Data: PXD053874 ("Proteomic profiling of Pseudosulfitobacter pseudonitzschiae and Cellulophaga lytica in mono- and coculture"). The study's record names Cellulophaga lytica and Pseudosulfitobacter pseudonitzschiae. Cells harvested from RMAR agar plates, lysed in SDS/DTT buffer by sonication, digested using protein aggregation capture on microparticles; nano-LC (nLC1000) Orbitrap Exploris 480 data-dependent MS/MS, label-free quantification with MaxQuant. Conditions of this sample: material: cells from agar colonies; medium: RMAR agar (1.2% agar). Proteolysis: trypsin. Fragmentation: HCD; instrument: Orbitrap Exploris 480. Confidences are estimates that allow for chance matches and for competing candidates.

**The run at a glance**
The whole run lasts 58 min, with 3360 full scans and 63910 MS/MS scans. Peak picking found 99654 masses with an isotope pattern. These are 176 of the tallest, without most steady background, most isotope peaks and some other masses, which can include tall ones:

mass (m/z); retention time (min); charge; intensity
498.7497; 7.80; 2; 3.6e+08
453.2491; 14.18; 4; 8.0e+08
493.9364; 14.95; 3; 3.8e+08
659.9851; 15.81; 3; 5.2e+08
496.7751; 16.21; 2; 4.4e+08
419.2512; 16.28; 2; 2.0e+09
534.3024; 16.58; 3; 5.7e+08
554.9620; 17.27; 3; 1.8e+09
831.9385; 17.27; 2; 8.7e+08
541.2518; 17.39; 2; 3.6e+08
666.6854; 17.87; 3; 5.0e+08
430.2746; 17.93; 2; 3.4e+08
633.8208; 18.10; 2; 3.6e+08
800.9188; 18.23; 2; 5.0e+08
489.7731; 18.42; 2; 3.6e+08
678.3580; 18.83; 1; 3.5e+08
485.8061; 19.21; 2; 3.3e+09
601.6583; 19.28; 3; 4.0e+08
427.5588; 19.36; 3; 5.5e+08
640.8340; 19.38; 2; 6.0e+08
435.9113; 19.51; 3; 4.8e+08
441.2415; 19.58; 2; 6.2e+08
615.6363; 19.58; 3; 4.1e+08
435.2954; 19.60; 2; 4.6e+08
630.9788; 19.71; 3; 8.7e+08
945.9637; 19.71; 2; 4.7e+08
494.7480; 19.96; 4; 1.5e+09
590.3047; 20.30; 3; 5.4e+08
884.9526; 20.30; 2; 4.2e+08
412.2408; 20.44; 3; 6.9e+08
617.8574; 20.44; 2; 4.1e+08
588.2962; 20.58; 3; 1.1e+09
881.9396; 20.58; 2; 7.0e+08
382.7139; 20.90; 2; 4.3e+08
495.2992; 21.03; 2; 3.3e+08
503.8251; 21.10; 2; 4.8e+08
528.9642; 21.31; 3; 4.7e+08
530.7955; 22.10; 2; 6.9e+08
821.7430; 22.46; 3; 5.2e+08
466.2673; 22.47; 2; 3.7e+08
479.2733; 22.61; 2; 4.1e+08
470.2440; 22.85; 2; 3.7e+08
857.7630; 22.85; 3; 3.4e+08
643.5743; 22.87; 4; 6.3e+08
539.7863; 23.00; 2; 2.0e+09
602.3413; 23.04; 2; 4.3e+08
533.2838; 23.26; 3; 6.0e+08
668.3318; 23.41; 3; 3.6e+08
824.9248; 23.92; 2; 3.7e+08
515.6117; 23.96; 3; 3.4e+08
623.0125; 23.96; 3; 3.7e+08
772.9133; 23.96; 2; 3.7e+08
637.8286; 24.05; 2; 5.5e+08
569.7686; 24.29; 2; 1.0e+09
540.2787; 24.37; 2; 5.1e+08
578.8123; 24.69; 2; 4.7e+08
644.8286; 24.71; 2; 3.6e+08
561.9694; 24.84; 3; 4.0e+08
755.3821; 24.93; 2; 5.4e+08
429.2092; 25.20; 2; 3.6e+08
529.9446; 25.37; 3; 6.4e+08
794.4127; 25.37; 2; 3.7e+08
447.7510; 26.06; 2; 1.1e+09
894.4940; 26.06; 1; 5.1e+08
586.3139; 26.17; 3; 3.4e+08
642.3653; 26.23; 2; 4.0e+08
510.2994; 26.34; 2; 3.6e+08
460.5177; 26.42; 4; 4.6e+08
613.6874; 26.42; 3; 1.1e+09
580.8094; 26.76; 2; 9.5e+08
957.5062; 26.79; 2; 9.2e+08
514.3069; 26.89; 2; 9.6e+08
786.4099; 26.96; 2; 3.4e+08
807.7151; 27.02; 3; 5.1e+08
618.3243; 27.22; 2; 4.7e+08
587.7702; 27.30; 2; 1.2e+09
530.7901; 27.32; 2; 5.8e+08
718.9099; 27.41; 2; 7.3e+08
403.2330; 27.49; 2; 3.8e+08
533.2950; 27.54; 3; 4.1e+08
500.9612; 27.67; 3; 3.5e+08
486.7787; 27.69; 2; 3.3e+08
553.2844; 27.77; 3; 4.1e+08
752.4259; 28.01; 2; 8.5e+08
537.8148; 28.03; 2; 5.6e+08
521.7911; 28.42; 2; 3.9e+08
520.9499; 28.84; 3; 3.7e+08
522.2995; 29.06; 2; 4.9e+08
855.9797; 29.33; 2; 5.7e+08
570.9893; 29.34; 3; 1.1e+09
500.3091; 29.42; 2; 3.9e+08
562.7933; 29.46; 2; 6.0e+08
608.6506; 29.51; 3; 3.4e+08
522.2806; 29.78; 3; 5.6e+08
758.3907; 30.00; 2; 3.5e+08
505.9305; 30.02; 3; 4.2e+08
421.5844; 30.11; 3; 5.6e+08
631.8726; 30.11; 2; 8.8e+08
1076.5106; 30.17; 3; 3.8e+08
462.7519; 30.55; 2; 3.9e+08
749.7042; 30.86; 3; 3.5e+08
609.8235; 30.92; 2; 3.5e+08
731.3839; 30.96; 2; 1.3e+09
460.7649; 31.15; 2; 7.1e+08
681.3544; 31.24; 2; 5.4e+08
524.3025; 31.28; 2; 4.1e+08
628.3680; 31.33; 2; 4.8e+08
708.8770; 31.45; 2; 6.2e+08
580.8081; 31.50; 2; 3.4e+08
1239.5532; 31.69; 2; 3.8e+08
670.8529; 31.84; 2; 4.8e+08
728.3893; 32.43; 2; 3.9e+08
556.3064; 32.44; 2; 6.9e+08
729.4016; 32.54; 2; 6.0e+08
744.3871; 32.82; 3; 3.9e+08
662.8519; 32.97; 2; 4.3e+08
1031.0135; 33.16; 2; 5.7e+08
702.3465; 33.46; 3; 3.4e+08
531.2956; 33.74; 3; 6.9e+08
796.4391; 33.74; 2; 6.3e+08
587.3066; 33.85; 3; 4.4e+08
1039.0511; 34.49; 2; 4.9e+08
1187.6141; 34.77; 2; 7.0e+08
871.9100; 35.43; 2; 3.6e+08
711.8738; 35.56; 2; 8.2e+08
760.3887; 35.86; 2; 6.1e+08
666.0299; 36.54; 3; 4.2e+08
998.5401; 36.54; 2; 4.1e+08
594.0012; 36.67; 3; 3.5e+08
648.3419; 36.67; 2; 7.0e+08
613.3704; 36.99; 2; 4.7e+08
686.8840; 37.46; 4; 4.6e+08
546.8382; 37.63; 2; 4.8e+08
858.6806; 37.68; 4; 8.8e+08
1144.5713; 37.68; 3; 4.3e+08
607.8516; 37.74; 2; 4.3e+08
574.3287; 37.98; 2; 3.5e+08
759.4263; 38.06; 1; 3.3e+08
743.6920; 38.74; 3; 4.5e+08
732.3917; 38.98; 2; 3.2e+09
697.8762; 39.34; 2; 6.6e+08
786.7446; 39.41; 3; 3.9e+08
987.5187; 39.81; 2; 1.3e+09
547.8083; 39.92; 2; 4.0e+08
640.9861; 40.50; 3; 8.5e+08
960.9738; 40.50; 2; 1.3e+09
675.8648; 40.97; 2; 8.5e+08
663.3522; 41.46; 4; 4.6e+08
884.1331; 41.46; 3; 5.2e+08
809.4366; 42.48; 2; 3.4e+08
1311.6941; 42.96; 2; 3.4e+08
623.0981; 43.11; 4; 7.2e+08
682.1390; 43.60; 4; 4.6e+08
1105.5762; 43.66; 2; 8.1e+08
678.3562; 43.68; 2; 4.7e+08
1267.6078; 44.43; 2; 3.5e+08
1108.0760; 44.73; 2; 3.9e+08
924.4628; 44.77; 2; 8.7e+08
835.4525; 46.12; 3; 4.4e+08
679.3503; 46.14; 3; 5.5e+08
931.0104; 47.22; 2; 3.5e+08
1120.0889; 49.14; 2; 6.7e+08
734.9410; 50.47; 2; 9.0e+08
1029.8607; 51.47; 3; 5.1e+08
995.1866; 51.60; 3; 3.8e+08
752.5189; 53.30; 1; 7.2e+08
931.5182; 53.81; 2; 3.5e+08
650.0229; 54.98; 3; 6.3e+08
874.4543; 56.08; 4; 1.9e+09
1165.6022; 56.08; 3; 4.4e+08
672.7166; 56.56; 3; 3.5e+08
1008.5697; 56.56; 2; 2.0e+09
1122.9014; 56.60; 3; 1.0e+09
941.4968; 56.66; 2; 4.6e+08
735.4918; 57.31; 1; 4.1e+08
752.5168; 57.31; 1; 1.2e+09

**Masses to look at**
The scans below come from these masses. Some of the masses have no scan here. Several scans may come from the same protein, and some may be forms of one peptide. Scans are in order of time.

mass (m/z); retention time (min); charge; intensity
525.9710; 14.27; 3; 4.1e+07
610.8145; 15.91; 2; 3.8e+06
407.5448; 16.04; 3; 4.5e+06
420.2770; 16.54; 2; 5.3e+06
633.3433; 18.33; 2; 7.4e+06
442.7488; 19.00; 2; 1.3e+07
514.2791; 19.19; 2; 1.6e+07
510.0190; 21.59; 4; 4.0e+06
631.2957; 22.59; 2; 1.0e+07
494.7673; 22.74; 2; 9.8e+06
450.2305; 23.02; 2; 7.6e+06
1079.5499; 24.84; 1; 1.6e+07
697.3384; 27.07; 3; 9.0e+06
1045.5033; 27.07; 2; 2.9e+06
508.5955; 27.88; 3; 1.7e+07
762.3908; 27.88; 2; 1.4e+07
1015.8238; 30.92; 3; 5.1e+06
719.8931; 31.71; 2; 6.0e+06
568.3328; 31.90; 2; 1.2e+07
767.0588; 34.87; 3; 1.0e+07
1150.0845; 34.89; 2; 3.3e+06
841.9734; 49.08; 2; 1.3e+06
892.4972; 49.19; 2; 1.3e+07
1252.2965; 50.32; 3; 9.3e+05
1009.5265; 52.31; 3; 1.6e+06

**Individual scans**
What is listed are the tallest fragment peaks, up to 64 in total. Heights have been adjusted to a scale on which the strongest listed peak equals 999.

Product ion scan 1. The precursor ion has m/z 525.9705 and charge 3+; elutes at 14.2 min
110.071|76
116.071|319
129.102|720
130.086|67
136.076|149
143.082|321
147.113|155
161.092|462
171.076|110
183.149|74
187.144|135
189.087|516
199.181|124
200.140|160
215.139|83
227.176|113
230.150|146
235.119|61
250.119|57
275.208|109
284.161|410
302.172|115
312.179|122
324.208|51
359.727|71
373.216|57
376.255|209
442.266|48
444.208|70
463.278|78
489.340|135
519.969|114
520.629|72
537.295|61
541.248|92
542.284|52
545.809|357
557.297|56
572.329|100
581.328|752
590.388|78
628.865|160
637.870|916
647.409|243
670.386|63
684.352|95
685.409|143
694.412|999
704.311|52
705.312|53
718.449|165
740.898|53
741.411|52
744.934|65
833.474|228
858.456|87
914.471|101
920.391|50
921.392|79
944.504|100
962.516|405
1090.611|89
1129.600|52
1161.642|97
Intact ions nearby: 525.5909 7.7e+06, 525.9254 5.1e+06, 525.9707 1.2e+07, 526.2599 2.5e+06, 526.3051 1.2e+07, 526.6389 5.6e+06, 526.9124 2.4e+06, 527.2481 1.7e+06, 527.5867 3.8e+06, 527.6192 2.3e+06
Interpretation: no confident match

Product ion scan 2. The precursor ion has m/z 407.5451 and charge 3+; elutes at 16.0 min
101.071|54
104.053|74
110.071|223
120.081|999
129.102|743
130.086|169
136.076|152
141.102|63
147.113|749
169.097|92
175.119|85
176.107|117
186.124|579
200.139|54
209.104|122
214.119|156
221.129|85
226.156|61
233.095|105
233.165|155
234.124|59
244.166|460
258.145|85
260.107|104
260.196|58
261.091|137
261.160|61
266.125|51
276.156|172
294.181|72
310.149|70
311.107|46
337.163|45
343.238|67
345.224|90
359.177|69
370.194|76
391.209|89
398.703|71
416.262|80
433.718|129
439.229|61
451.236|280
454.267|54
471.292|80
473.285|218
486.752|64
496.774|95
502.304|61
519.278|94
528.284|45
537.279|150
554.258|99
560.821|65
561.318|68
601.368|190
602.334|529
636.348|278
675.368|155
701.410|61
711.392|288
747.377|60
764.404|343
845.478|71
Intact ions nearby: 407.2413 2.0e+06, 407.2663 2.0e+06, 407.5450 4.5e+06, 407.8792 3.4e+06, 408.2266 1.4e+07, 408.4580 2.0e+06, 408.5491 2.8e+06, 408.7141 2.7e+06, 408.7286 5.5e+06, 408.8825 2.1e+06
Interpretation: FTAHQYGAGLR - 99%
Source protein: DUF3570 domain-containing protein (Celly_0389, F0RI98)
Explained peaks: [(175.119, "y1"), (345.224, "y3"), (416.262, "y4"), (473.285, "y5"), (636.348, "y6"), (764.404, "y7"), (451.236, "y8^2"), (486.752, "y9^2"), (537.279, "y10^2"), (747.377, "y7-NH3"), (221.129, "a2"), (310.149, "internal-TAH"), (337.163, "internal-AHQ"), (101.071, "immonium Q"), (110.071, "immonium H"), (120.081, "immonium F"), (136.076, "immonium Y")]

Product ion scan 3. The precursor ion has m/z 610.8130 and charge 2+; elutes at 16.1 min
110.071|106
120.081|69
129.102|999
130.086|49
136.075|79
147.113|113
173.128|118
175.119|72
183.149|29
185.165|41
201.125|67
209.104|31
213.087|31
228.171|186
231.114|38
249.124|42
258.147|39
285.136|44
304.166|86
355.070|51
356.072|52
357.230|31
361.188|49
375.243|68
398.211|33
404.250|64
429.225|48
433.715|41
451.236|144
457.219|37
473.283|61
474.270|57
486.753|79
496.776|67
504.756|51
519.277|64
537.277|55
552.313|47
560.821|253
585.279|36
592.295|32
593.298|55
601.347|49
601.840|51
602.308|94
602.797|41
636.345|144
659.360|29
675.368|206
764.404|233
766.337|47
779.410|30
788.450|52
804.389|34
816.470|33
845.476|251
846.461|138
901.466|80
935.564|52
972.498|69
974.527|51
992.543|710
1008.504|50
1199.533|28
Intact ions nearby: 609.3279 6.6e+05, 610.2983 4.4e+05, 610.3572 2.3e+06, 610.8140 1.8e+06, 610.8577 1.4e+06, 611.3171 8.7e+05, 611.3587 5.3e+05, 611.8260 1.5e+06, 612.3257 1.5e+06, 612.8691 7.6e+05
Same neutral mass as scan 2, in a different charge state and at about the same time. Shared peaks include scan 2's y1, y5, y6, y7, y8^2, y9^2 and y10^2.
Interpretation: FTAHQYGAGLR - 99%
Source protein: DUF3570 domain-containing protein (Celly_0389, F0RI98)
Explained peaks: [(175.119, "y1"), (473.283, "y5"), (636.345, "y6"), (764.404, "y7"), (901.466, "y8"), (451.236, "y8^2"), (972.498, "y9"), (486.753, "y9^2"), (537.277, "y10^2"), (249.124, "b2"), (457.219, "b4"), (585.279, "b5"), (231.114, "b2-H2O"), (429.225, "a4"), (110.071, "immonium H"), (120.081, "immonium F"), (136.075, "immonium Y")]

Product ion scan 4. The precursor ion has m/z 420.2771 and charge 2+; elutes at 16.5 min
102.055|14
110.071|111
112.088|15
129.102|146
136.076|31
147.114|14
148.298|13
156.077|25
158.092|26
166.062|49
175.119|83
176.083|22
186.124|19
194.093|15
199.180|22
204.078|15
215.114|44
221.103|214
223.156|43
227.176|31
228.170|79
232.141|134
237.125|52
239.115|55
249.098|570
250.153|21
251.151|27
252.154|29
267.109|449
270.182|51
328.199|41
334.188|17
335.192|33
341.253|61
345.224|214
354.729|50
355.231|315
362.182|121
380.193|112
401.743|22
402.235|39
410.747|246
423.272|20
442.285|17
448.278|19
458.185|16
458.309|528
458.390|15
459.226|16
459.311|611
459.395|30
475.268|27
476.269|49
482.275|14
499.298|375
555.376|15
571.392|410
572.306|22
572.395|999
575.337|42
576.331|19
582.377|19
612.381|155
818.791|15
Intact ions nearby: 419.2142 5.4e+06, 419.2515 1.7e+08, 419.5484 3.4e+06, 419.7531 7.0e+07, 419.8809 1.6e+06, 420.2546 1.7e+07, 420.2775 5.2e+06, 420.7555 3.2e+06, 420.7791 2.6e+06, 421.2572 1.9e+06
Interpretation: VKIPIGGR - 90%
Source protein: DUF3570 domain-containing protein (Celly_0389, F0RI98)
Explained peaks: [(175.119, "y1"), (232.141, "y2"), (499.298, "y5"), (250.153, "y5^2"), (612.381, "y6"), (228.170, "b2"), (341.253, "b3"), (158.092, "y1-NH3"), (215.114, "y2-NH3"), (482.275, "y5-NH3"), (112.088, "immonium R-NH3")]
Further peaks fit a co-eluting peptide: EHILLGR (2+, m/z 419.25): b2 267.109, y3 345.224, b3 380.193, y4 458.309, y5 571.392

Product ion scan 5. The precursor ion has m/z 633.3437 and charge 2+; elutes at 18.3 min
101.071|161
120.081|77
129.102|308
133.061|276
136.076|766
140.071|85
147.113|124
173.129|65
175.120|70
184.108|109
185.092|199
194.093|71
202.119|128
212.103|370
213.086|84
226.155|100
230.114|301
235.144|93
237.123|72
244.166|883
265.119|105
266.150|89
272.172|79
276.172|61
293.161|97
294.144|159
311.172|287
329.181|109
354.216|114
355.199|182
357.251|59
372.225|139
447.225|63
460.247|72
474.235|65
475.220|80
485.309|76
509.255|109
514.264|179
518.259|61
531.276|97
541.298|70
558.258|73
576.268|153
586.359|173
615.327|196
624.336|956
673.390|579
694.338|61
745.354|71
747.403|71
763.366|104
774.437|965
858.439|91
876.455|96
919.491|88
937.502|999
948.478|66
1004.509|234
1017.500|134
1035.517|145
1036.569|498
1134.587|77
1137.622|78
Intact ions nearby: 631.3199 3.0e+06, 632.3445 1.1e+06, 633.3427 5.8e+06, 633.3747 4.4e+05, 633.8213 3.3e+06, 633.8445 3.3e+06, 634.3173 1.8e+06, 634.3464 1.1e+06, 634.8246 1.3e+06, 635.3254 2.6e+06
Interpretation: QTVYTSTLQPK - 99%
Source protein: alanine dehydrogenase (Celly_2973, F0RCQ8)
Explained peaks: [(147.113, "y1"), (244.166, "y2"), (372.225, "y3"), (485.309, "y4"), (586.359, "y5"), (673.390, "y6"), (774.437, "y7"), (937.502, "y8"), (1036.569, "y9"), (1137.622, "y10"), (230.114, "b2"), (329.181, "b3"), (129.102, "y1-H2O"), (226.155, "y2-H2O"), (354.216, "y3-H2O"), (355.199, "y3-NH3"), (919.491, "y8-H2O"), (460.247, "y8-H2O^2"), (212.103, "b2-H2O"), (213.086, "b2-NH3"), (311.172, "b3-H2O"), (474.235, "b4-H2O"), (475.220, "b4-NH3"), (576.268, "b5-NH3"), (763.366, "b7-H2O"), (876.455, "b8-H2O"), (1004.509, "b9-H2O"), (101.071, "a1"), (202.119, "a2"), (624.336, "p-H2O^2"), (237.123, "internal-YT-CO"), (265.119, "internal-YT"), (136.076, "immonium Y")]
Further peaks fit a co-eluting peptide: FKAGTELSNSVN (2+, m/z 633.82): y1 133.061, b2 276.172, b7 747.403, b9 948.478, b10 1035.517, b11 1134.587

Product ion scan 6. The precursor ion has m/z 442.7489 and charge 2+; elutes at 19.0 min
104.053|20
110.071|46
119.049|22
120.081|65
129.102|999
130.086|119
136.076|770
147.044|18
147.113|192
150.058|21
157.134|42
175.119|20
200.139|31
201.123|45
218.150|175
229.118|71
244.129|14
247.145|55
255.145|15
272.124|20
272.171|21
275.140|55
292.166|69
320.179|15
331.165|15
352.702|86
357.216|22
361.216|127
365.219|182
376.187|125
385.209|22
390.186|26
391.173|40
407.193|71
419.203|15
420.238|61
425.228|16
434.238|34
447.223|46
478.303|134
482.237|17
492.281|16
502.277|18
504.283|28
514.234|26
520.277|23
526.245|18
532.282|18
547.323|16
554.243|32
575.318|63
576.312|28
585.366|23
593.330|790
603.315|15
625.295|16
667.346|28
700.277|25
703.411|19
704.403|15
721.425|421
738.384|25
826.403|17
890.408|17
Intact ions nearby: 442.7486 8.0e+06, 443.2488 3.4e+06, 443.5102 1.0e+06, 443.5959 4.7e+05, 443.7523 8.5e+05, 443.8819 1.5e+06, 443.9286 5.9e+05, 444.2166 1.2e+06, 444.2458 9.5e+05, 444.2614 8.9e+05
Interpretation: YKDIFAK - 99%
Source protein: DUF3570 domain-containing protein (Celly_0389, F0RI98)
Explained peaks: [(147.113, "y1"), (218.150, "y2"), (365.219, "y3"), (478.303, "y4"), (593.330, "y5"), (721.425, "y6"), (361.216, "y6^2"), (292.166, "b2"), (407.193, "b3"), (520.277, "b4"), (667.346, "b5"), (738.384, "b6"), (129.102, "y1-H2O"), (130.086, "y1-NH3"), (200.139, "y2-H2O"), (201.123, "y2-NH3"), (575.318, "y5-H2O"), (703.411, "y6-H2O"), (704.403, "y6-NH3"), (352.702, "y6-NH3^2"), (275.140, "b2-NH3"), (492.281, "a4"), (434.238, "p-NH3^2"), (229.118, "internal-DI"), (244.129, "internal-KD"), (357.216, "internal-KDI"), (376.187, "internal-DIF"), (447.223, "internal-DIFA"), (504.283, "internal-KDIF"), (120.081, "immonium F"), (136.076, "immonium Y")]

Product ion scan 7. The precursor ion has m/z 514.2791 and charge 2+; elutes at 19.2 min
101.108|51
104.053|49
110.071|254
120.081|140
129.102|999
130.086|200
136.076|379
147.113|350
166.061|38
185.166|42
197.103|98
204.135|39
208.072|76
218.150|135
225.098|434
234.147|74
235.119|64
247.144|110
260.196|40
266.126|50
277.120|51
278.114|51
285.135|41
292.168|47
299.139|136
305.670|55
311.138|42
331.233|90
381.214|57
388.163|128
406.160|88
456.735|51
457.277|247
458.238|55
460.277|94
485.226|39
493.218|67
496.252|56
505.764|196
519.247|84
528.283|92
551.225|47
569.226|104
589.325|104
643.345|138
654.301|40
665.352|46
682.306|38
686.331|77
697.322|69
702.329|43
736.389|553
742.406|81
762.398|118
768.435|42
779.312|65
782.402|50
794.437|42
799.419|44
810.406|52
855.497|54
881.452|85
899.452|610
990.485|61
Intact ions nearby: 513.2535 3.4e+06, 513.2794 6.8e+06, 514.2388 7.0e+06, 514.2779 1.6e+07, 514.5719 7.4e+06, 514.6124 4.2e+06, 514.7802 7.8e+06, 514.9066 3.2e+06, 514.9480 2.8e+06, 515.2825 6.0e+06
Interpretation: KYFEELAK - 99%
Source protein: alanine dehydrogenase (Celly_2973, F0RCQ8)
Explained peaks: [(147.113, "y1"), (218.150, "y2"), (331.233, "y3"), (460.277, "y4"), (589.325, "y5"), (736.389, "y6"), (899.452, "y7"), (292.168, "b2"), (697.322, "b5"), (810.406, "b6"), (881.452, "b7"), (129.102, "y1-H2O"), (130.086, "y1-NH3"), (101.108, "a1"), (505.764, "p-NH3^2"), (406.160, "internal-FEE"), (519.247, "internal-FEEL"), (569.226, "internal-YFEE"), (120.081, "immonium F"), (136.076, "immonium Y")]

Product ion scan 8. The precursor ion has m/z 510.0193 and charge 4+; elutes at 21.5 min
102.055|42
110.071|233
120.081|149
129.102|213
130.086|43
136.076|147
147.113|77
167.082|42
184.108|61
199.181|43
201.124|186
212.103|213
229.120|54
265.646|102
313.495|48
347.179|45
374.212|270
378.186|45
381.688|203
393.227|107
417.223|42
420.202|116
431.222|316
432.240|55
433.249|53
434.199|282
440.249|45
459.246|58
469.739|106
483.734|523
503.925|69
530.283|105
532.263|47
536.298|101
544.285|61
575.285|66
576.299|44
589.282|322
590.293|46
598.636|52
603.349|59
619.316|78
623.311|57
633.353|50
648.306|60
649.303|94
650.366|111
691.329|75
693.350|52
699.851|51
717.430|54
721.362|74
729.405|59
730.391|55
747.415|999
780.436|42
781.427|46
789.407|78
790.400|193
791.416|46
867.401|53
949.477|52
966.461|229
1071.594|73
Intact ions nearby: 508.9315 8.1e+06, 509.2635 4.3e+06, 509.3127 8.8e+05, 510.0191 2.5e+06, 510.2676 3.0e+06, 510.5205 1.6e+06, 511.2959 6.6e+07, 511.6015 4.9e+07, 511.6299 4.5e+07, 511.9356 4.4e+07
Interpretation: HGVVHYC[+71.0371]VPNIPSRYPK - 90%
Source protein: alanine dehydrogenase (Celly_2973, F0RCQ8)
Explained peaks: [(147.113, "y1"), (650.366, "y5"), (747.415, "y6"), (374.212, "y6^2"), (1071.594, "y9"), (536.298, "y9^2"), (393.227, "b4"), (530.283, "b5"), (265.646, "b5^2"), (693.350, "b6"), (347.179, "b6^2"), (867.401, "b7"), (434.199, "b7^2"), (966.461, "b8"), (483.734, "b8^2"), (532.263, "b9^2"), (589.282, "b10^2"), (544.285, "b14^3"), (598.636, "b15^3"), (129.102, "y1-H2O"), (130.086, "y1-NH3"), (729.405, "y6-H2O"), (730.391, "y6-NH3"), (184.108, "internal-PN-CO"), (212.103, "internal-PN"), (417.223, "internal-RYP"), (110.071, "immonium H"), (136.076, "immonium Y")]

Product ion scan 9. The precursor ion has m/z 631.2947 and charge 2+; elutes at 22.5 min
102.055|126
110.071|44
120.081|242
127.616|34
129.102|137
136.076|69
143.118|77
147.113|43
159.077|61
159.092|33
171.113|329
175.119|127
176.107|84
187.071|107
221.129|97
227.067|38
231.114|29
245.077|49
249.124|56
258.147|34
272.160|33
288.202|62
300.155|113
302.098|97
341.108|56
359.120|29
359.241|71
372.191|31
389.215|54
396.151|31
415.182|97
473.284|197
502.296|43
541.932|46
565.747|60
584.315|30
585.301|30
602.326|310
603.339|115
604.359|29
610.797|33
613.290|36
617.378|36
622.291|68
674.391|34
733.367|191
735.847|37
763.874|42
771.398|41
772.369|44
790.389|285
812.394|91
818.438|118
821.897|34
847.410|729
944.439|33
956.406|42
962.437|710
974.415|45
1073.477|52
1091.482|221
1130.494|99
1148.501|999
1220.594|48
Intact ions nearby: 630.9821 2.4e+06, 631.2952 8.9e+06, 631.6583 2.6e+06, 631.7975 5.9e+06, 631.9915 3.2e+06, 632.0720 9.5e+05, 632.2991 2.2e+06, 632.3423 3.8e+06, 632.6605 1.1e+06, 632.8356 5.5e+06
Interpretation: IGEDGGMENALR - 99%
Source protein: alanine dehydrogenase (Celly_2973, F0RCQ8)
Explained peaks: [(175.119, "y1"), (288.202, "y2"), (359.241, "y3"), (473.284, "y4"), (602.326, "y5"), (733.367, "y6"), (790.389, "y7"), (847.410, "y8"), (962.437, "y9"), (1091.482, "y10"), (1148.501, "y11"), (171.113, "b2"), (300.155, "b3"), (415.182, "b4"), (584.315, "y5-H2O"), (585.301, "y5-NH3"), (1073.477, "y10-H2O"), (1130.494, "y11-H2O"), (565.747, "y11-H2O^2"), (143.118, "a2"), (272.160, "a3"), (622.291, "p-H2O^2"), (159.077, "internal-GE-CO"), (187.071, "internal-GE"), (227.067, "internal-ED-H2O"), (245.077, "internal-ED"), (302.098, "internal-GED"), (359.120, "internal-GEDG"), (102.055, "immonium E")]

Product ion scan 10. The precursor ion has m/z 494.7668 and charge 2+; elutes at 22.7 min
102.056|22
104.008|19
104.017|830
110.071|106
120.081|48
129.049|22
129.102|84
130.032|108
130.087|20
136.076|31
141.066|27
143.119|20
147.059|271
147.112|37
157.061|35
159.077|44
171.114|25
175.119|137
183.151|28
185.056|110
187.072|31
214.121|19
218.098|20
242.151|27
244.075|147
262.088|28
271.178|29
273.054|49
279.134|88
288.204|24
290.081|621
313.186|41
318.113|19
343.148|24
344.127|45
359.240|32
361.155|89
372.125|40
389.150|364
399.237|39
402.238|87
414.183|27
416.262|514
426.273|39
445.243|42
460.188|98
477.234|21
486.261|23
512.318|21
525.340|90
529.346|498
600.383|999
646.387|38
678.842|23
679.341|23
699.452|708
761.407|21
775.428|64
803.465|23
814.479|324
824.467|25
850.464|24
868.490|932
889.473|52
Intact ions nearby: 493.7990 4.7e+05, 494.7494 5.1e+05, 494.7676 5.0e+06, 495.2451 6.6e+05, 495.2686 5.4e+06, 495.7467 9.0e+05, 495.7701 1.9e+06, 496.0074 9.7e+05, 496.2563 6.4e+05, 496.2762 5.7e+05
Interpretation: C[+71.0371]DVAIGAIR - 90%
Source protein: alanine dehydrogenase (Celly_2973, F0RCQ8)
Explained peaks: [(175.119, "y1"), (288.204, "y2"), (359.240, "y3"), (416.262, "y4"), (529.346, "y5"), (600.383, "y6"), (699.452, "y7"), (814.479, "y8"), (290.081, "b2"), (389.150, "b3"), (460.188, "b4"), (271.178, "y2-NH3"), (399.237, "y4-NH3"), (512.318, "y5-NH3"), (147.059, "a1"), (262.088, "a2"), (361.155, "a3"), (143.119, "internal-VA-CO"), (171.114, "internal-VA"), (242.151, "internal-AIG"), (313.186, "internal-AIGA")]

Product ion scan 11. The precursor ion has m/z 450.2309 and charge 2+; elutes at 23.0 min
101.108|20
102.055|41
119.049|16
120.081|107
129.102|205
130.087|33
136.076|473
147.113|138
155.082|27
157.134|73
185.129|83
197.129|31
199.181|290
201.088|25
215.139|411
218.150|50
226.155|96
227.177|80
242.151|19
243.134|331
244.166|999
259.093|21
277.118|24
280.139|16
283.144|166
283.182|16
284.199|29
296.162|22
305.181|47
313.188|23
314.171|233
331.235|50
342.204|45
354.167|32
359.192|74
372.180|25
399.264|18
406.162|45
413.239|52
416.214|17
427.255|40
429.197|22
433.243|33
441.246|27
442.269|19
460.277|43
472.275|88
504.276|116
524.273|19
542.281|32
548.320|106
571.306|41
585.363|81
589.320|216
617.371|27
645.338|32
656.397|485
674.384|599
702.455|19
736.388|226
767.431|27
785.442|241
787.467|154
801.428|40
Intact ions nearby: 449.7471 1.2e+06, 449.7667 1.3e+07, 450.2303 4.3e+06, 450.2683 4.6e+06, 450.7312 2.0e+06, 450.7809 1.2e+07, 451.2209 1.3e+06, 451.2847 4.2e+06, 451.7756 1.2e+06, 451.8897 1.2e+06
Against scan 7, this peptide measures about 128.10 Da lighter. Shared peaks include scan 7's y1, y2, y3, y4, y5 and y6.
Interpretation: YFEELAK - 99%
Source protein: alanine dehydrogenase (Celly_2973, F0RCQ8)
Explained peaks: [(147.113, "y1"), (218.150, "y2"), (331.235, "y3"), (460.277, "y4"), (589.320, "y5"), (736.388, "y6"), (129.102, "y1-H2O"), (130.087, "y1-NH3"), (442.269, "y4-H2O"), (571.306, "y5-H2O"), (283.144, "a2"), (354.167, "internal-EEL-H2O"), (372.180, "internal-EEL"), (406.162, "internal-FEE"), (101.108, "immonium K"), (102.055, "immonium E"), (120.081, "immonium F"), (136.076, "immonium Y")]
Further peaks fit a co-eluting peptide: IEAILDPK (2+, m/z 449.77): b2 243.134, y2 244.166, b3 314.171, y3 359.192, b4 427.255, y4 472.275, y5 585.363, y6 656.397, y7 785.442

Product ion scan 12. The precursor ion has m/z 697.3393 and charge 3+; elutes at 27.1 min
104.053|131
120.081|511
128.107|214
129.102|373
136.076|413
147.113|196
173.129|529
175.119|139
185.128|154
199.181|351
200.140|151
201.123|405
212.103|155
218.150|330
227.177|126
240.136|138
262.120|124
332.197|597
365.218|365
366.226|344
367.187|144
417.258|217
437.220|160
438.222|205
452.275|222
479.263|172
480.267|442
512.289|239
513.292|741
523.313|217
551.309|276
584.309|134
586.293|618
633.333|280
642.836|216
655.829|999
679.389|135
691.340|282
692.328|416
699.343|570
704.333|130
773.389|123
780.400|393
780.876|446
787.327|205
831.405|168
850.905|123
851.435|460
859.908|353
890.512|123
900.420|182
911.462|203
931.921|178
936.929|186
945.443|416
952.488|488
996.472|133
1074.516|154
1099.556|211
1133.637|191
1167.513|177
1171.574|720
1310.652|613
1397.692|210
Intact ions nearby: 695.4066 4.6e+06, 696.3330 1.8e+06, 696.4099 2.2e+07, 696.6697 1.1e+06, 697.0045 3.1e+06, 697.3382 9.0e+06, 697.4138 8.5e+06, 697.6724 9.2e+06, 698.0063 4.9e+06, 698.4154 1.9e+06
Interpretation: VTGNGTYSPNFTAFTDKNR - 99%
Source protein: DUF3570 domain-containing protein (Celly_0389, F0RI98)
Explained peaks: [(175.119, "y1"), (417.258, "y3"), (633.333, "y5"), (780.400, "y6"), (851.435, "y7"), (952.488, "y8"), (1099.556, "y9"), (1310.652, "y11"), (655.829, "y11^2"), (1397.692, "y12"), (699.343, "y12^2"), (780.876, "y13^2"), (831.405, "y14^2"), (859.908, "y15^2"), (945.443, "y17^2"), (201.123, "b2"), (850.905, "y15-H2O^2"), (936.929, "y17-NH3^2"), (240.136, "b3-H2O"), (173.129, "a2"), (691.340, "p-H2O^3"), (212.103, "internal-PN"), (262.120, "internal-NF"), (120.081, "immonium F"), (136.076, "immonium Y")]

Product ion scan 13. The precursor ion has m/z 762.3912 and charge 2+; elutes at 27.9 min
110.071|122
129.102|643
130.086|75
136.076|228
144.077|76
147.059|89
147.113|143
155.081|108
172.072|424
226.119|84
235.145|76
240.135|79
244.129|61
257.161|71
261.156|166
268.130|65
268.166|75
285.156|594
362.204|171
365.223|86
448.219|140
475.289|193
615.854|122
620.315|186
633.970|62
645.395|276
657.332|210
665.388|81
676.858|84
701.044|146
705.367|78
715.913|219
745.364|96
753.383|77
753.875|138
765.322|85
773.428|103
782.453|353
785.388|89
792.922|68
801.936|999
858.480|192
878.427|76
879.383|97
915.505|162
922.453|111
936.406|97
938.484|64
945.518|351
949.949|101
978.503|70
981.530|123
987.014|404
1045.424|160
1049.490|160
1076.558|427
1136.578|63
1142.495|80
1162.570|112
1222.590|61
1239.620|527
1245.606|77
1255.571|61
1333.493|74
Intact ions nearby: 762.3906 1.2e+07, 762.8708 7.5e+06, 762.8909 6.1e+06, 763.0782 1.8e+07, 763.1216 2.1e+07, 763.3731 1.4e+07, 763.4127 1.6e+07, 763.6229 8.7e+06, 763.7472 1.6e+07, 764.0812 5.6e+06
Interpretation: NGLYMYHGILTNK - 99%
Source protein: alanine dehydrogenase (Celly_2973, F0RCQ8)
Explained peaks: [(147.113, "y1"), (261.156, "y2"), (362.204, "y3"), (475.289, "y4"), (645.395, "y6"), (782.453, "y7"), (945.518, "y8"), (1076.558, "y9"), (1239.620, "y10"), (620.315, "y10^2"), (676.858, "y11^2"), (705.367, "y12^2"), (172.072, "b2"), (285.156, "b3"), (448.219, "b4"), (879.383, "b7"), (936.406, "b8"), (1049.490, "b9"), (1162.570, "b10"), (129.102, "y1-H2O"), (130.086, "y1-NH3"), (244.129, "y2-NH3"), (1222.590, "y10-NH3"), (268.130, "b3-NH3"), (1245.606, "b11-H2O"), (144.077, "a2"), (257.161, "a3"), (753.383, "p-H2O^2"), (753.875, "p-NH3^2"), (110.071, "immonium H"), (136.076, "immonium Y")]

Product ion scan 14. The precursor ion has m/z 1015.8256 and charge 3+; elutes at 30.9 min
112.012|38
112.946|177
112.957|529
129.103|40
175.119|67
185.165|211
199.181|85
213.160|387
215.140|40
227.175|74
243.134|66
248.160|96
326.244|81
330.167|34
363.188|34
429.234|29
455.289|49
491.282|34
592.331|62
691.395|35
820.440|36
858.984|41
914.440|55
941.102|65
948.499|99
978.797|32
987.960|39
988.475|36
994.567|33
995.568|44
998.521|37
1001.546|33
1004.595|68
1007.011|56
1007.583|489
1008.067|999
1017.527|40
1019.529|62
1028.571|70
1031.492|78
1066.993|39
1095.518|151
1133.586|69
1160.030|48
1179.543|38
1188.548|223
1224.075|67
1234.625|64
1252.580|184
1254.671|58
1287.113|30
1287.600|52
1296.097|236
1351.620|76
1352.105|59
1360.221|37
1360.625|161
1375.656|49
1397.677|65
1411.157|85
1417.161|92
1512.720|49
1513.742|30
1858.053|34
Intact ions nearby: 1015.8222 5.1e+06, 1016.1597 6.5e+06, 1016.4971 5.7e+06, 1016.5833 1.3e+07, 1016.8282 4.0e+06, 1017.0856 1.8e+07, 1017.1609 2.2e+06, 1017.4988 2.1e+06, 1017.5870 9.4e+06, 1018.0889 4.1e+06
Interpretation: VLIESGAGEGASFSDLDYTNAGAEVTKDTK - 99%
Source protein: alanine dehydrogenase (Celly_2973, F0RCQ8)
Explained peaks: [(248.160, "y2"), (363.188, "y3"), (491.282, "y4"), (592.331, "y5"), (691.395, "y6"), (820.440, "y7"), (948.499, "y9"), (1019.529, "y10"), (1133.586, "y11"), (1234.625, "y12"), (1397.677, "y13"), (1512.720, "y14"), (914.440, "y17^2"), (987.960, "y18^2"), (1031.492, "y19^2"), (1066.993, "y20^2"), (1095.518, "y21^2"), (1160.030, "y22^2"), (1188.548, "y23^2"), (1224.075, "y24^2"), (1252.580, "y25^2"), (1296.097, "y26^2"), (1360.625, "y27^2"), (1417.161, "y28^2"), (213.160, "b2"), (326.244, "b3"), (455.289, "b4"), (129.103, "y1-H2O"), (1179.543, "y23-H2O^2"), (1351.620, "y27-H2O^2"), (1352.105, "y27-NH3^2"), (1287.600, "b14-H2O"), (185.165, "a2"), (199.181, "internal-LI-CO"), (215.140, "internal-IE-CO"), (227.175, "internal-LI"), (243.134, "internal-IE"), (330.167, "internal-IES")]
Further peaks fit a co-eluting peptide: QAVPLLRPESPIVGTGLER (2+, m/z 1016.58): y1 175.119, b9 1004.595, y10 1028.571, y12 1254.671, b18 1858.053

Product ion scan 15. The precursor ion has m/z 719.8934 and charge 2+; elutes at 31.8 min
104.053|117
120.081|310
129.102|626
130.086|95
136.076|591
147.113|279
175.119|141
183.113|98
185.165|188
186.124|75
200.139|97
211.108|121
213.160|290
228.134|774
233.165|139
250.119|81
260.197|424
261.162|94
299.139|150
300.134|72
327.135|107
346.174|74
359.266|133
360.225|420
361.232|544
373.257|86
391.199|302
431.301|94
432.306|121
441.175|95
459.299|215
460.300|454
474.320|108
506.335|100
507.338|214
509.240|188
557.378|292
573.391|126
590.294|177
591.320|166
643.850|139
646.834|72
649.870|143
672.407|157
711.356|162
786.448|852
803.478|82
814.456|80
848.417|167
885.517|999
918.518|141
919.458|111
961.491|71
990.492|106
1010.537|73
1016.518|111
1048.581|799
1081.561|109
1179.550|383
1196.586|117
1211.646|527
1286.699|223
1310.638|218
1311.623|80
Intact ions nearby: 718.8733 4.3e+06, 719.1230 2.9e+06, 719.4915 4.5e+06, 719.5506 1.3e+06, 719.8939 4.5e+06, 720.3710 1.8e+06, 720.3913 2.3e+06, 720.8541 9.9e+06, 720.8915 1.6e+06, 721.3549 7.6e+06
Interpretation: LNYYVNDALVVR - 99%
Source protein: DUF3570 domain-containing protein (Celly_0389, F0RI98)
Explained peaks: [(175.119, "y1"), (373.257, "y3"), (557.378, "y5"), (672.407, "y6"), (786.448, "y7"), (885.517, "y8"), (1048.581, "y9"), (1211.646, "y10"), (228.134, "b2"), (391.199, "b3"), (211.108, "b2-NH3"), (200.139, "a2"), (441.175, "internal-NYY"), (136.076, "immonium Y")]

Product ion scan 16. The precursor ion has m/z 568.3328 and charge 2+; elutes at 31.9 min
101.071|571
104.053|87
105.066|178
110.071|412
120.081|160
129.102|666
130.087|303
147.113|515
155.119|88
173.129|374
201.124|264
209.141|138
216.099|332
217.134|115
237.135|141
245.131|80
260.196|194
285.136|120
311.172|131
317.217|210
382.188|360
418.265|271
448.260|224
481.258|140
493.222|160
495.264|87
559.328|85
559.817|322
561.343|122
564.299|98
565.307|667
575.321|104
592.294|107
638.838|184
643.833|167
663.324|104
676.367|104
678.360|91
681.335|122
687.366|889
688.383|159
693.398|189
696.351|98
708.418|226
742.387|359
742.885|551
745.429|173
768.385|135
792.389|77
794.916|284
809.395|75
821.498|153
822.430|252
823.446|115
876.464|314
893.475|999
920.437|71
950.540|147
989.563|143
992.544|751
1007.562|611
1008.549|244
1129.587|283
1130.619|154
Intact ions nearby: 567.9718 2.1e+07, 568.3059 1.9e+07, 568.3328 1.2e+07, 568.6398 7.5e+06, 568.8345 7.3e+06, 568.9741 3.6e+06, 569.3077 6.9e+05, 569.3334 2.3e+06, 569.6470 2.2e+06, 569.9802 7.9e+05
Interpretation: KGELFIGMLK - 99%
Source protein: alanine dehydrogenase (Celly_2973, F0RCQ8)
Explained peaks: [(147.113, "y1"), (260.196, "y2"), (448.260, "y4"), (561.343, "y5"), (708.418, "y6"), (821.498, "y7"), (950.540, "y8"), (1007.562, "y9"), (575.321, "b5"), (745.429, "b7"), (876.464, "b8"), (129.102, "y1-H2O"), (130.087, "y1-NH3"), (559.328, "p-H2O^2"), (559.817, "p-NH3^2"), (104.053, "immonium M"), (120.081, "immonium F")]

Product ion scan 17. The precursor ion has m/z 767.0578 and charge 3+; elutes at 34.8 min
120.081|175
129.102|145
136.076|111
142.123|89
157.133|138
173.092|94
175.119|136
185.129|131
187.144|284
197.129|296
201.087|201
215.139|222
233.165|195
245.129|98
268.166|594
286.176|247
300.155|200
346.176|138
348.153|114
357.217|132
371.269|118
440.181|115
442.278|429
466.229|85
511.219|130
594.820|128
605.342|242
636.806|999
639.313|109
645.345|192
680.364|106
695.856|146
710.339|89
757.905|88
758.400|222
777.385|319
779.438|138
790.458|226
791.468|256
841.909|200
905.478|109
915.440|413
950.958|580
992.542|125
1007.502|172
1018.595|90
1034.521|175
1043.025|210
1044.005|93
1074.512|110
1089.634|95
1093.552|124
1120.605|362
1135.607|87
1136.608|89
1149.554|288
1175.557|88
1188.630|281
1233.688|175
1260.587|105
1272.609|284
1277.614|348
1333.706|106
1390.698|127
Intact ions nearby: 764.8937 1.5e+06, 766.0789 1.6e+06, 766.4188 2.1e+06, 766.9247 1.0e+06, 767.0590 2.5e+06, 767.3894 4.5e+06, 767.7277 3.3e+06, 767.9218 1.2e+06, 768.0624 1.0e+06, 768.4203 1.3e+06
Interpretation: ITAIAFEYIQDEDGKYPAVR - 99%
Source protein: alanine dehydrogenase (Celly_2973, F0RCQ8)
Explained peaks: [(175.119, "y1"), (442.278, "y4"), (605.342, "y5"), (790.458, "y7"), (905.478, "y8"), (1034.521, "y9"), (1149.554, "y10"), (1277.614, "y11"), (639.313, "y11^2"), (1390.698, "y12"), (695.856, "y12^2"), (777.385, "y13^2"), (841.909, "y14^2"), (915.440, "y15^2"), (950.958, "y16^2"), (1007.502, "y17^2"), (1043.025, "y18^2"), (1093.552, "y19^2"), (215.139, "b2"), (286.176, "b3"), (1260.587, "y11-NH3"), (197.129, "b2-H2O"), (268.166, "b3-H2O"), (187.144, "a2"), (157.133, "internal-AI-CO"), (173.092, "internal-TA"), (185.129, "internal-AI"), (348.153, "internal-AFE"), (357.217, "internal-TAIA"), (440.181, "internal-FEY"), (511.219, "internal-AFEY"), (120.081, "immonium F"), (136.076, "immonium Y")]

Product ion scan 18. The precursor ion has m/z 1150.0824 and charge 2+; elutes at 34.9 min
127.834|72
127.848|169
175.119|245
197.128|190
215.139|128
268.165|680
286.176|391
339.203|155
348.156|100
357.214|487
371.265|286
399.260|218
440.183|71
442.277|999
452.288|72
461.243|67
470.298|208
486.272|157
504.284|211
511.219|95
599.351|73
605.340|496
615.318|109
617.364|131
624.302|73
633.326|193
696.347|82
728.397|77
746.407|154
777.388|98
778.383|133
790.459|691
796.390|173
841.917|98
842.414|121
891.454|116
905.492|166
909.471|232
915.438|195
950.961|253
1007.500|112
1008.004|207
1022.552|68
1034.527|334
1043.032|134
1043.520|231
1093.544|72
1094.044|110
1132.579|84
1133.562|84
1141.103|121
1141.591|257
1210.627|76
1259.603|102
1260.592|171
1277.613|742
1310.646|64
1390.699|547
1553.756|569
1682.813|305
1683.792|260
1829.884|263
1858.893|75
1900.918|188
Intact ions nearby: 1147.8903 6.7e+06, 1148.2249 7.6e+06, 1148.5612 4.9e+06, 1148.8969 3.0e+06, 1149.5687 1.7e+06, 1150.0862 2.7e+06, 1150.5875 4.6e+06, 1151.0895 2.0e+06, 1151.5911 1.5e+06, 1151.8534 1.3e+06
The same neutral mass as scan 17, in a different charge state and at about the same time. The peaks in common include that scan's y12, y13^2, y14^2, y15^2, y16^2, y17^2, y18^2 and y19^2.
Interpretation: ITAIAFEYIQDEDGKYPAVR - 99%
Source protein: alanine dehydrogenase (Celly_2973, F0RCQ8)
Explained peaks: [(175.119, "y1"), (442.277, "y4"), (605.340, "y5"), (790.459, "y7"), (905.492, "y8"), (1034.527, "y9"), (1277.613, "y11"), (1390.699, "y12"), (1553.756, "y13"), (777.388, "y13^2"), (1682.813, "y14"), (841.917, "y14^2"), (1829.884, "y15"), (915.438, "y15^2"), (1900.918, "y16"), (950.961, "y16^2"), (1007.500, "y17^2"), (1043.032, "y18^2"), (1093.544, "y19^2"), (215.139, "b2"), (286.176, "b3"), (399.260, "b4"), (470.298, "b5"), (617.364, "b6"), (746.407, "b7"), (909.471, "b8"), (1022.552, "b9"), (1259.603, "y11-H2O"), (1260.592, "y11-NH3"), (197.128, "b2-H2O"), (268.165, "b3-H2O"), (452.288, "b5-H2O"), (599.351, "b6-H2O"), (728.397, "b7-H2O"), (891.454, "b8-H2O"), (371.265, "a4"), (348.156, "internal-AFE"), (357.214, "internal-TAIA"), (440.183, "internal-FEY"), (461.243, "internal-IAFE"), (511.219, "internal-AFEY"), (842.414, "y14^2+i"), (1008.004, "y17^2+i"), (1094.044, "y19^2+i")]

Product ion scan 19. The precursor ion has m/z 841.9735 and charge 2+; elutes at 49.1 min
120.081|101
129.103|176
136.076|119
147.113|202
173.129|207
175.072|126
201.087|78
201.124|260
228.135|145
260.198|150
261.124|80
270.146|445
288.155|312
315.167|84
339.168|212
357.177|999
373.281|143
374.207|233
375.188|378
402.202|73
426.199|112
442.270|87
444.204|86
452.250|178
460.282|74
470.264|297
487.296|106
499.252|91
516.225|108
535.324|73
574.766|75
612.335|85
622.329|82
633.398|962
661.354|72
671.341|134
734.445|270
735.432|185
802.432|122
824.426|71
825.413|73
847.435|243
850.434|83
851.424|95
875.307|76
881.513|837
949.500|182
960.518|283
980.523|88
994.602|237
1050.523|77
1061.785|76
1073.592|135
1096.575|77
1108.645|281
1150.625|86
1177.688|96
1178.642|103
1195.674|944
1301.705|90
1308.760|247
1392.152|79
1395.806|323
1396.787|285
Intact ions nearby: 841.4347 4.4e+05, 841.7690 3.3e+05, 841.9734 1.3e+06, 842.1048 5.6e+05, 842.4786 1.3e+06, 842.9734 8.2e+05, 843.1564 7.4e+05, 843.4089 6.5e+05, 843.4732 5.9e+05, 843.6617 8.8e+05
Interpretation: SSISISNIFTPYLLK - 99%
Source protein: alanine dehydrogenase (Celly_2973, F0RCQ8)
Explained peaks: [(147.113, "y1"), (260.198, "y2"), (373.281, "y3"), (633.398, "y5"), (734.445, "y6"), (881.513, "y7"), (994.602, "y8"), (1108.645, "y9"), (1195.674, "y10"), (1308.760, "y11"), (175.072, "b2"), (288.155, "b3"), (375.188, "b4"), (802.432, "b8"), (949.500, "b9"), (129.103, "y1-H2O"), (1178.642, "y10-NH3"), (270.146, "b3-H2O"), (357.177, "b4-H2O"), (470.264, "b5-H2O"), (671.341, "b7-H2O"), (173.129, "internal-SI-CO"), (201.124, "internal-SI"), (228.135, "internal-NI"), (261.124, "internal-PY"), (315.167, "internal-ISN"), (374.207, "internal-PYL"), (402.202, "internal-SISN"), (120.081, "immonium F"), (136.076, "immonium Y")]

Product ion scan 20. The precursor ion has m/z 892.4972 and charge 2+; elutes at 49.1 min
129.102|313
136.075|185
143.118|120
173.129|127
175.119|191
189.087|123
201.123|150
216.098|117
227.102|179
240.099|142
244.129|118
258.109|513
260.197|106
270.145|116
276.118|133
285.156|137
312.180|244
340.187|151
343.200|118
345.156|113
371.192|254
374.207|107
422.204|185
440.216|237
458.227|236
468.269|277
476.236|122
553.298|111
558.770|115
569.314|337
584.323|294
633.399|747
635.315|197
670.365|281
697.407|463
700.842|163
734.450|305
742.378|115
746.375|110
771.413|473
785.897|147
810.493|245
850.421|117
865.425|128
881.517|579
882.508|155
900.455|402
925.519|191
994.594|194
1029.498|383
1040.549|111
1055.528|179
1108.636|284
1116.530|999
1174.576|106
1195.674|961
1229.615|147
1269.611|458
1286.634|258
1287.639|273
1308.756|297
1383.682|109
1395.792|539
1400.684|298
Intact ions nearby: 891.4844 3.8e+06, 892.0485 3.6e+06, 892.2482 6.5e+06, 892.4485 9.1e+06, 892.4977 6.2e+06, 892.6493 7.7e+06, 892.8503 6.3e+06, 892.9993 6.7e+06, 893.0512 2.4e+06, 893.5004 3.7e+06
Against scan 19, this peptide measures about 101.05 Da heavier. The peaks in common include that scan's y2, y5, y6, y7, y8, y9, y10 and y11. Moved by the same mass: scan 19's b2 to 276.118 (b3 here), b4 to 476.236 (b5 here).
Interpretation: TSSISISNIFTPYLLK - 99%
Source protein: alanine dehydrogenase (Celly_2973, F0RCQ8)
Explained peaks: [(260.197, "y2"), (633.399, "y5"), (734.450, "y6"), (881.517, "y7"), (994.594, "y8"), (1108.636, "y9"), (1195.674, "y10"), (1308.756, "y11"), (1395.792, "y12"), (189.087, "b2"), (276.118, "b3"), (476.236, "b5"), (129.102, "y1-H2O"), (258.109, "b3-H2O"), (371.192, "b4-H2O"), (458.227, "b5-H2O"), (374.207, "internal-PYL"), (136.075, "immonium Y")]

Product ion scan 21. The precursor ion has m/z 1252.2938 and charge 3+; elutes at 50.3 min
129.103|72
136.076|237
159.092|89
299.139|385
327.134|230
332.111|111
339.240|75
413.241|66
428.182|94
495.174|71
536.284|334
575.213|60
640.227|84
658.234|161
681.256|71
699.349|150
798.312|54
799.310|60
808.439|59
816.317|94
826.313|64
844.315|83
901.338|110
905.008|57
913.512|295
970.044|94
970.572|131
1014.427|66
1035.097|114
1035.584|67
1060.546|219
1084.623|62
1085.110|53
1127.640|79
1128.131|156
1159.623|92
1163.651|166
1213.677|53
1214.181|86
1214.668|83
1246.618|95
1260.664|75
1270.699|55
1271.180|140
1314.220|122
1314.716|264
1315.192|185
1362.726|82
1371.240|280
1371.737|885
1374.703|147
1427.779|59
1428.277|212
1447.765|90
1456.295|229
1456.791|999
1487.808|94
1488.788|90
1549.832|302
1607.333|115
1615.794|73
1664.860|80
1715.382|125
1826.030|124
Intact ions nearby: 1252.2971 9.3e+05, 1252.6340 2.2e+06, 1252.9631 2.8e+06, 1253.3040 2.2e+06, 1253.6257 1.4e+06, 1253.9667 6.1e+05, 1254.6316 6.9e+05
Interpretation: YYTDDWGINSNTASVELPIKLNTVFTLYPTYR - 99%
Source protein: DUF3570 domain-containing protein (Celly_0389, F0RI98)
Explained peaks: [(536.284, "y4"), (699.349, "y5"), (1060.546, "y8"), (1159.623, "y9"), (1260.664, "y10"), (1374.703, "y11"), (1487.808, "y12"), (808.439, "y13^2"), (1826.030, "y15"), (913.512, "y15^2"), (970.044, "y16^2"), (1127.640, "y19^2"), (1213.677, "y21^2"), (1270.699, "y22^2"), (1314.220, "y23^2"), (1371.240, "y24^2"), (1427.779, "y25^2"), (1456.295, "y26^2"), (327.134, "b2"), (428.182, "b3"), (658.234, "b5"), (844.315, "b6"), (901.338, "b7"), (1014.427, "b8"), (905.008, "y15-NH3^2"), (1362.726, "y24-NH3^2"), (1447.765, "y26-NH3^2"), (640.227, "b5-H2O"), (826.313, "b6-H2O"), (299.139, "a2"), (816.317, "a6"), (1246.618, "p-NH3^3"), (332.111, "internal-TDD"), (339.240, "internal-PIK"), (495.174, "internal-YTDD"), (136.076, "immonium Y"), (159.092, "immonium W"), (1214.181, "y21^2+i"), (1314.716, "y23^2+i"), (1371.737, "y24^2+i")]

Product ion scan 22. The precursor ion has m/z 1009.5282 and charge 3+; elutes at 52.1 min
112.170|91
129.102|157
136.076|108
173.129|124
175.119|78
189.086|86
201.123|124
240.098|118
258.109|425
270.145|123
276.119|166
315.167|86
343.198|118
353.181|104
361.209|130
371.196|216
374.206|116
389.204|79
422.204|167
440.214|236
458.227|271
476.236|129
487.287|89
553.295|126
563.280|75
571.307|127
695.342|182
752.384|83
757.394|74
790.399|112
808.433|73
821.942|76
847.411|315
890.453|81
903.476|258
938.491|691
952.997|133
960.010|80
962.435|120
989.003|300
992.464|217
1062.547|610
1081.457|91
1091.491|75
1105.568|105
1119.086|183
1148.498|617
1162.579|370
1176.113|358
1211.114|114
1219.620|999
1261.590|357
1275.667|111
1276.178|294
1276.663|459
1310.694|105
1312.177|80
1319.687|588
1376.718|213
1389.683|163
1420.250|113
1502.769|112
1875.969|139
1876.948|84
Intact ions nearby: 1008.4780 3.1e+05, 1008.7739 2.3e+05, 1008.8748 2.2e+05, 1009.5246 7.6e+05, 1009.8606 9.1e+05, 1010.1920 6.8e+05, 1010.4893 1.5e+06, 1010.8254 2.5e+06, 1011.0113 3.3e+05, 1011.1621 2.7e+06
Against scan 20, this peptide measures about 1242.58 Da heavier. Shared peaks include scan 20's b2, b3 and b5. Shifted by that mass: that scan's y2 to 1502.769 (y14 here), y5 to 1875.969 (y17 here).
Interpretation: TSSISISNIFTPYLLKIGEDGGMENALR - 99%
Source protein: alanine dehydrogenase (Celly_2973, F0RCQ8)
Explained peaks: [(175.119, "y1"), (847.411, "y8"), (962.435, "y9"), (1091.491, "y10"), (1148.498, "y11"), (1261.590, "y12"), (1389.683, "y13"), (695.342, "y13^2"), (1502.769, "y14"), (808.433, "y15^2"), (1875.969, "y17"), (938.491, "y17^2"), (989.003, "y18^2"), (1062.547, "y19^2"), (1176.113, "y21^2"), (1219.620, "y22^2"), (1276.178, "y23^2"), (1319.687, "y24^2"), (189.086, "b2"), (276.119, "b3"), (389.204, "b4"), (476.236, "b5"), (790.399, "b8"), (903.476, "b9"), (1119.086, "b21^2"), (1211.114, "y22-NH3^2"), (1310.694, "y24-H2O^2"), (258.109, "b3-H2O"), (371.196, "b4-H2O"), (458.227, "b5-H2O"), (571.307, "b6-H2O"), (361.209, "a4"), (173.129, "internal-SI-CO"), (201.123, "internal-SI"), (315.167, "internal-ISN"), (374.206, "internal-PYL"), (136.076, "immonium Y")]
Further peaks fit a co-eluting peptide: IWNTDNSSYPITNFTIGIDSIDNMVAK (3+, m/z 1010.49): b9 1081.457, y11 1162.579, y12 1275.667, y13 1376.718

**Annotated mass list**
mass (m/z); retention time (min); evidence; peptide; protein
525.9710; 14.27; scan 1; not assigned; -
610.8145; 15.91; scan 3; FTAHQYGAGLR; DUF3570 domain-containing protein (F0RI98)
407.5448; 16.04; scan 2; FTAHQYGAGLR; DUF3570 domain-containing protein (F0RI98)
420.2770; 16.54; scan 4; VKIPIGGR; DUF3570 domain-containing protein (F0RI98)
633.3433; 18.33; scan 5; QTVYTSTLQPK; alanine dehydrogenase (F0RCQ8)
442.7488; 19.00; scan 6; YKDIFAK; DUF3570 domain-containing protein (F0RI98)
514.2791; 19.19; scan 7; KYFEELAK; alanine dehydrogenase (F0RCQ8)
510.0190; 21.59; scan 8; HGVVHYC[+71.0371]VPNIPSRYPK; alanine dehydrogenase (F0RCQ8)
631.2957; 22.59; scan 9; IGEDGGMENALR; alanine dehydrogenase (F0RCQ8)
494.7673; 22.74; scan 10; C[+71.0371]DVAIGAIR; alanine dehydrogenase (F0RCQ8)
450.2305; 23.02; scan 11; YFEELAK; alanine dehydrogenase (F0RCQ8)
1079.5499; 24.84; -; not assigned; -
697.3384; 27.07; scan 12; VTGNGTYSPNFTAFTDKNR; DUF3570 domain-containing protein (F0RI98)
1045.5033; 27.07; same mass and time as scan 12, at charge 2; VTGNGTYSPNFTAFTDKNR; DUF3570 domain-containing protein (F0RI98)
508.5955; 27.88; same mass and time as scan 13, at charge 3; NGLYMYHGILTNK; alanine dehydrogenase (F0RCQ8)
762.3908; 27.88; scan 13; NGLYMYHGILTNK; alanine dehydrogenase (F0RCQ8)
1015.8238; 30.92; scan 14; VLIESGAGEGASFSDLDYTNAGAEVTKDTK; alanine dehydrogenase (F0RCQ8)
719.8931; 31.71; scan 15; LNYYVNDALVVR; DUF3570 domain-containing protein (F0RI98)
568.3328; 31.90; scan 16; KGELFIGMLK; alanine dehydrogenase (F0RCQ8)
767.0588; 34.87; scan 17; ITAIAFEYIQDEDGKYPAVR; alanine dehydrogenase (F0RCQ8)
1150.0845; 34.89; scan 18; ITAIAFEYIQDEDGKYPAVR; alanine dehydrogenase (F0RCQ8)
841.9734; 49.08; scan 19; SSISISNIFTPYLLK; alanine dehydrogenase (F0RCQ8)
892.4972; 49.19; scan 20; TSSISISNIFTPYLLK; alanine dehydrogenase (F0RCQ8)
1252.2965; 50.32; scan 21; YYTDDWGINSNTASVELPIKLNTVFTLYPTYR; DUF3570 domain-containing protein (F0RI98)
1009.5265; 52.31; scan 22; TSSISISNIFTPYLLKIGEDGGMENALR; alanine dehydrogenase (F0RCQ8)

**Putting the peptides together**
- Scans 2, 3, 4, 6, 12, 15 and 21: 6 peptides of DUF3570 domain-containing protein (Celly_0389, F0RI98). These scans cover residues 199-217, 283-302, 307-338 and 370-387 of its 426 residues.
- Scans 5, 7, 8, 9, 10, 11, 13, 14, 16, 17, 18, 19, 20 and 22: 13 peptides of alanine dehydrogenase (Celly_2973, F0RCQ8). These scans cover residues 26-35, 61-90, 130-137, 140-159, 241-251, 260-268, 318-362 and 369-381 of its 399 residues.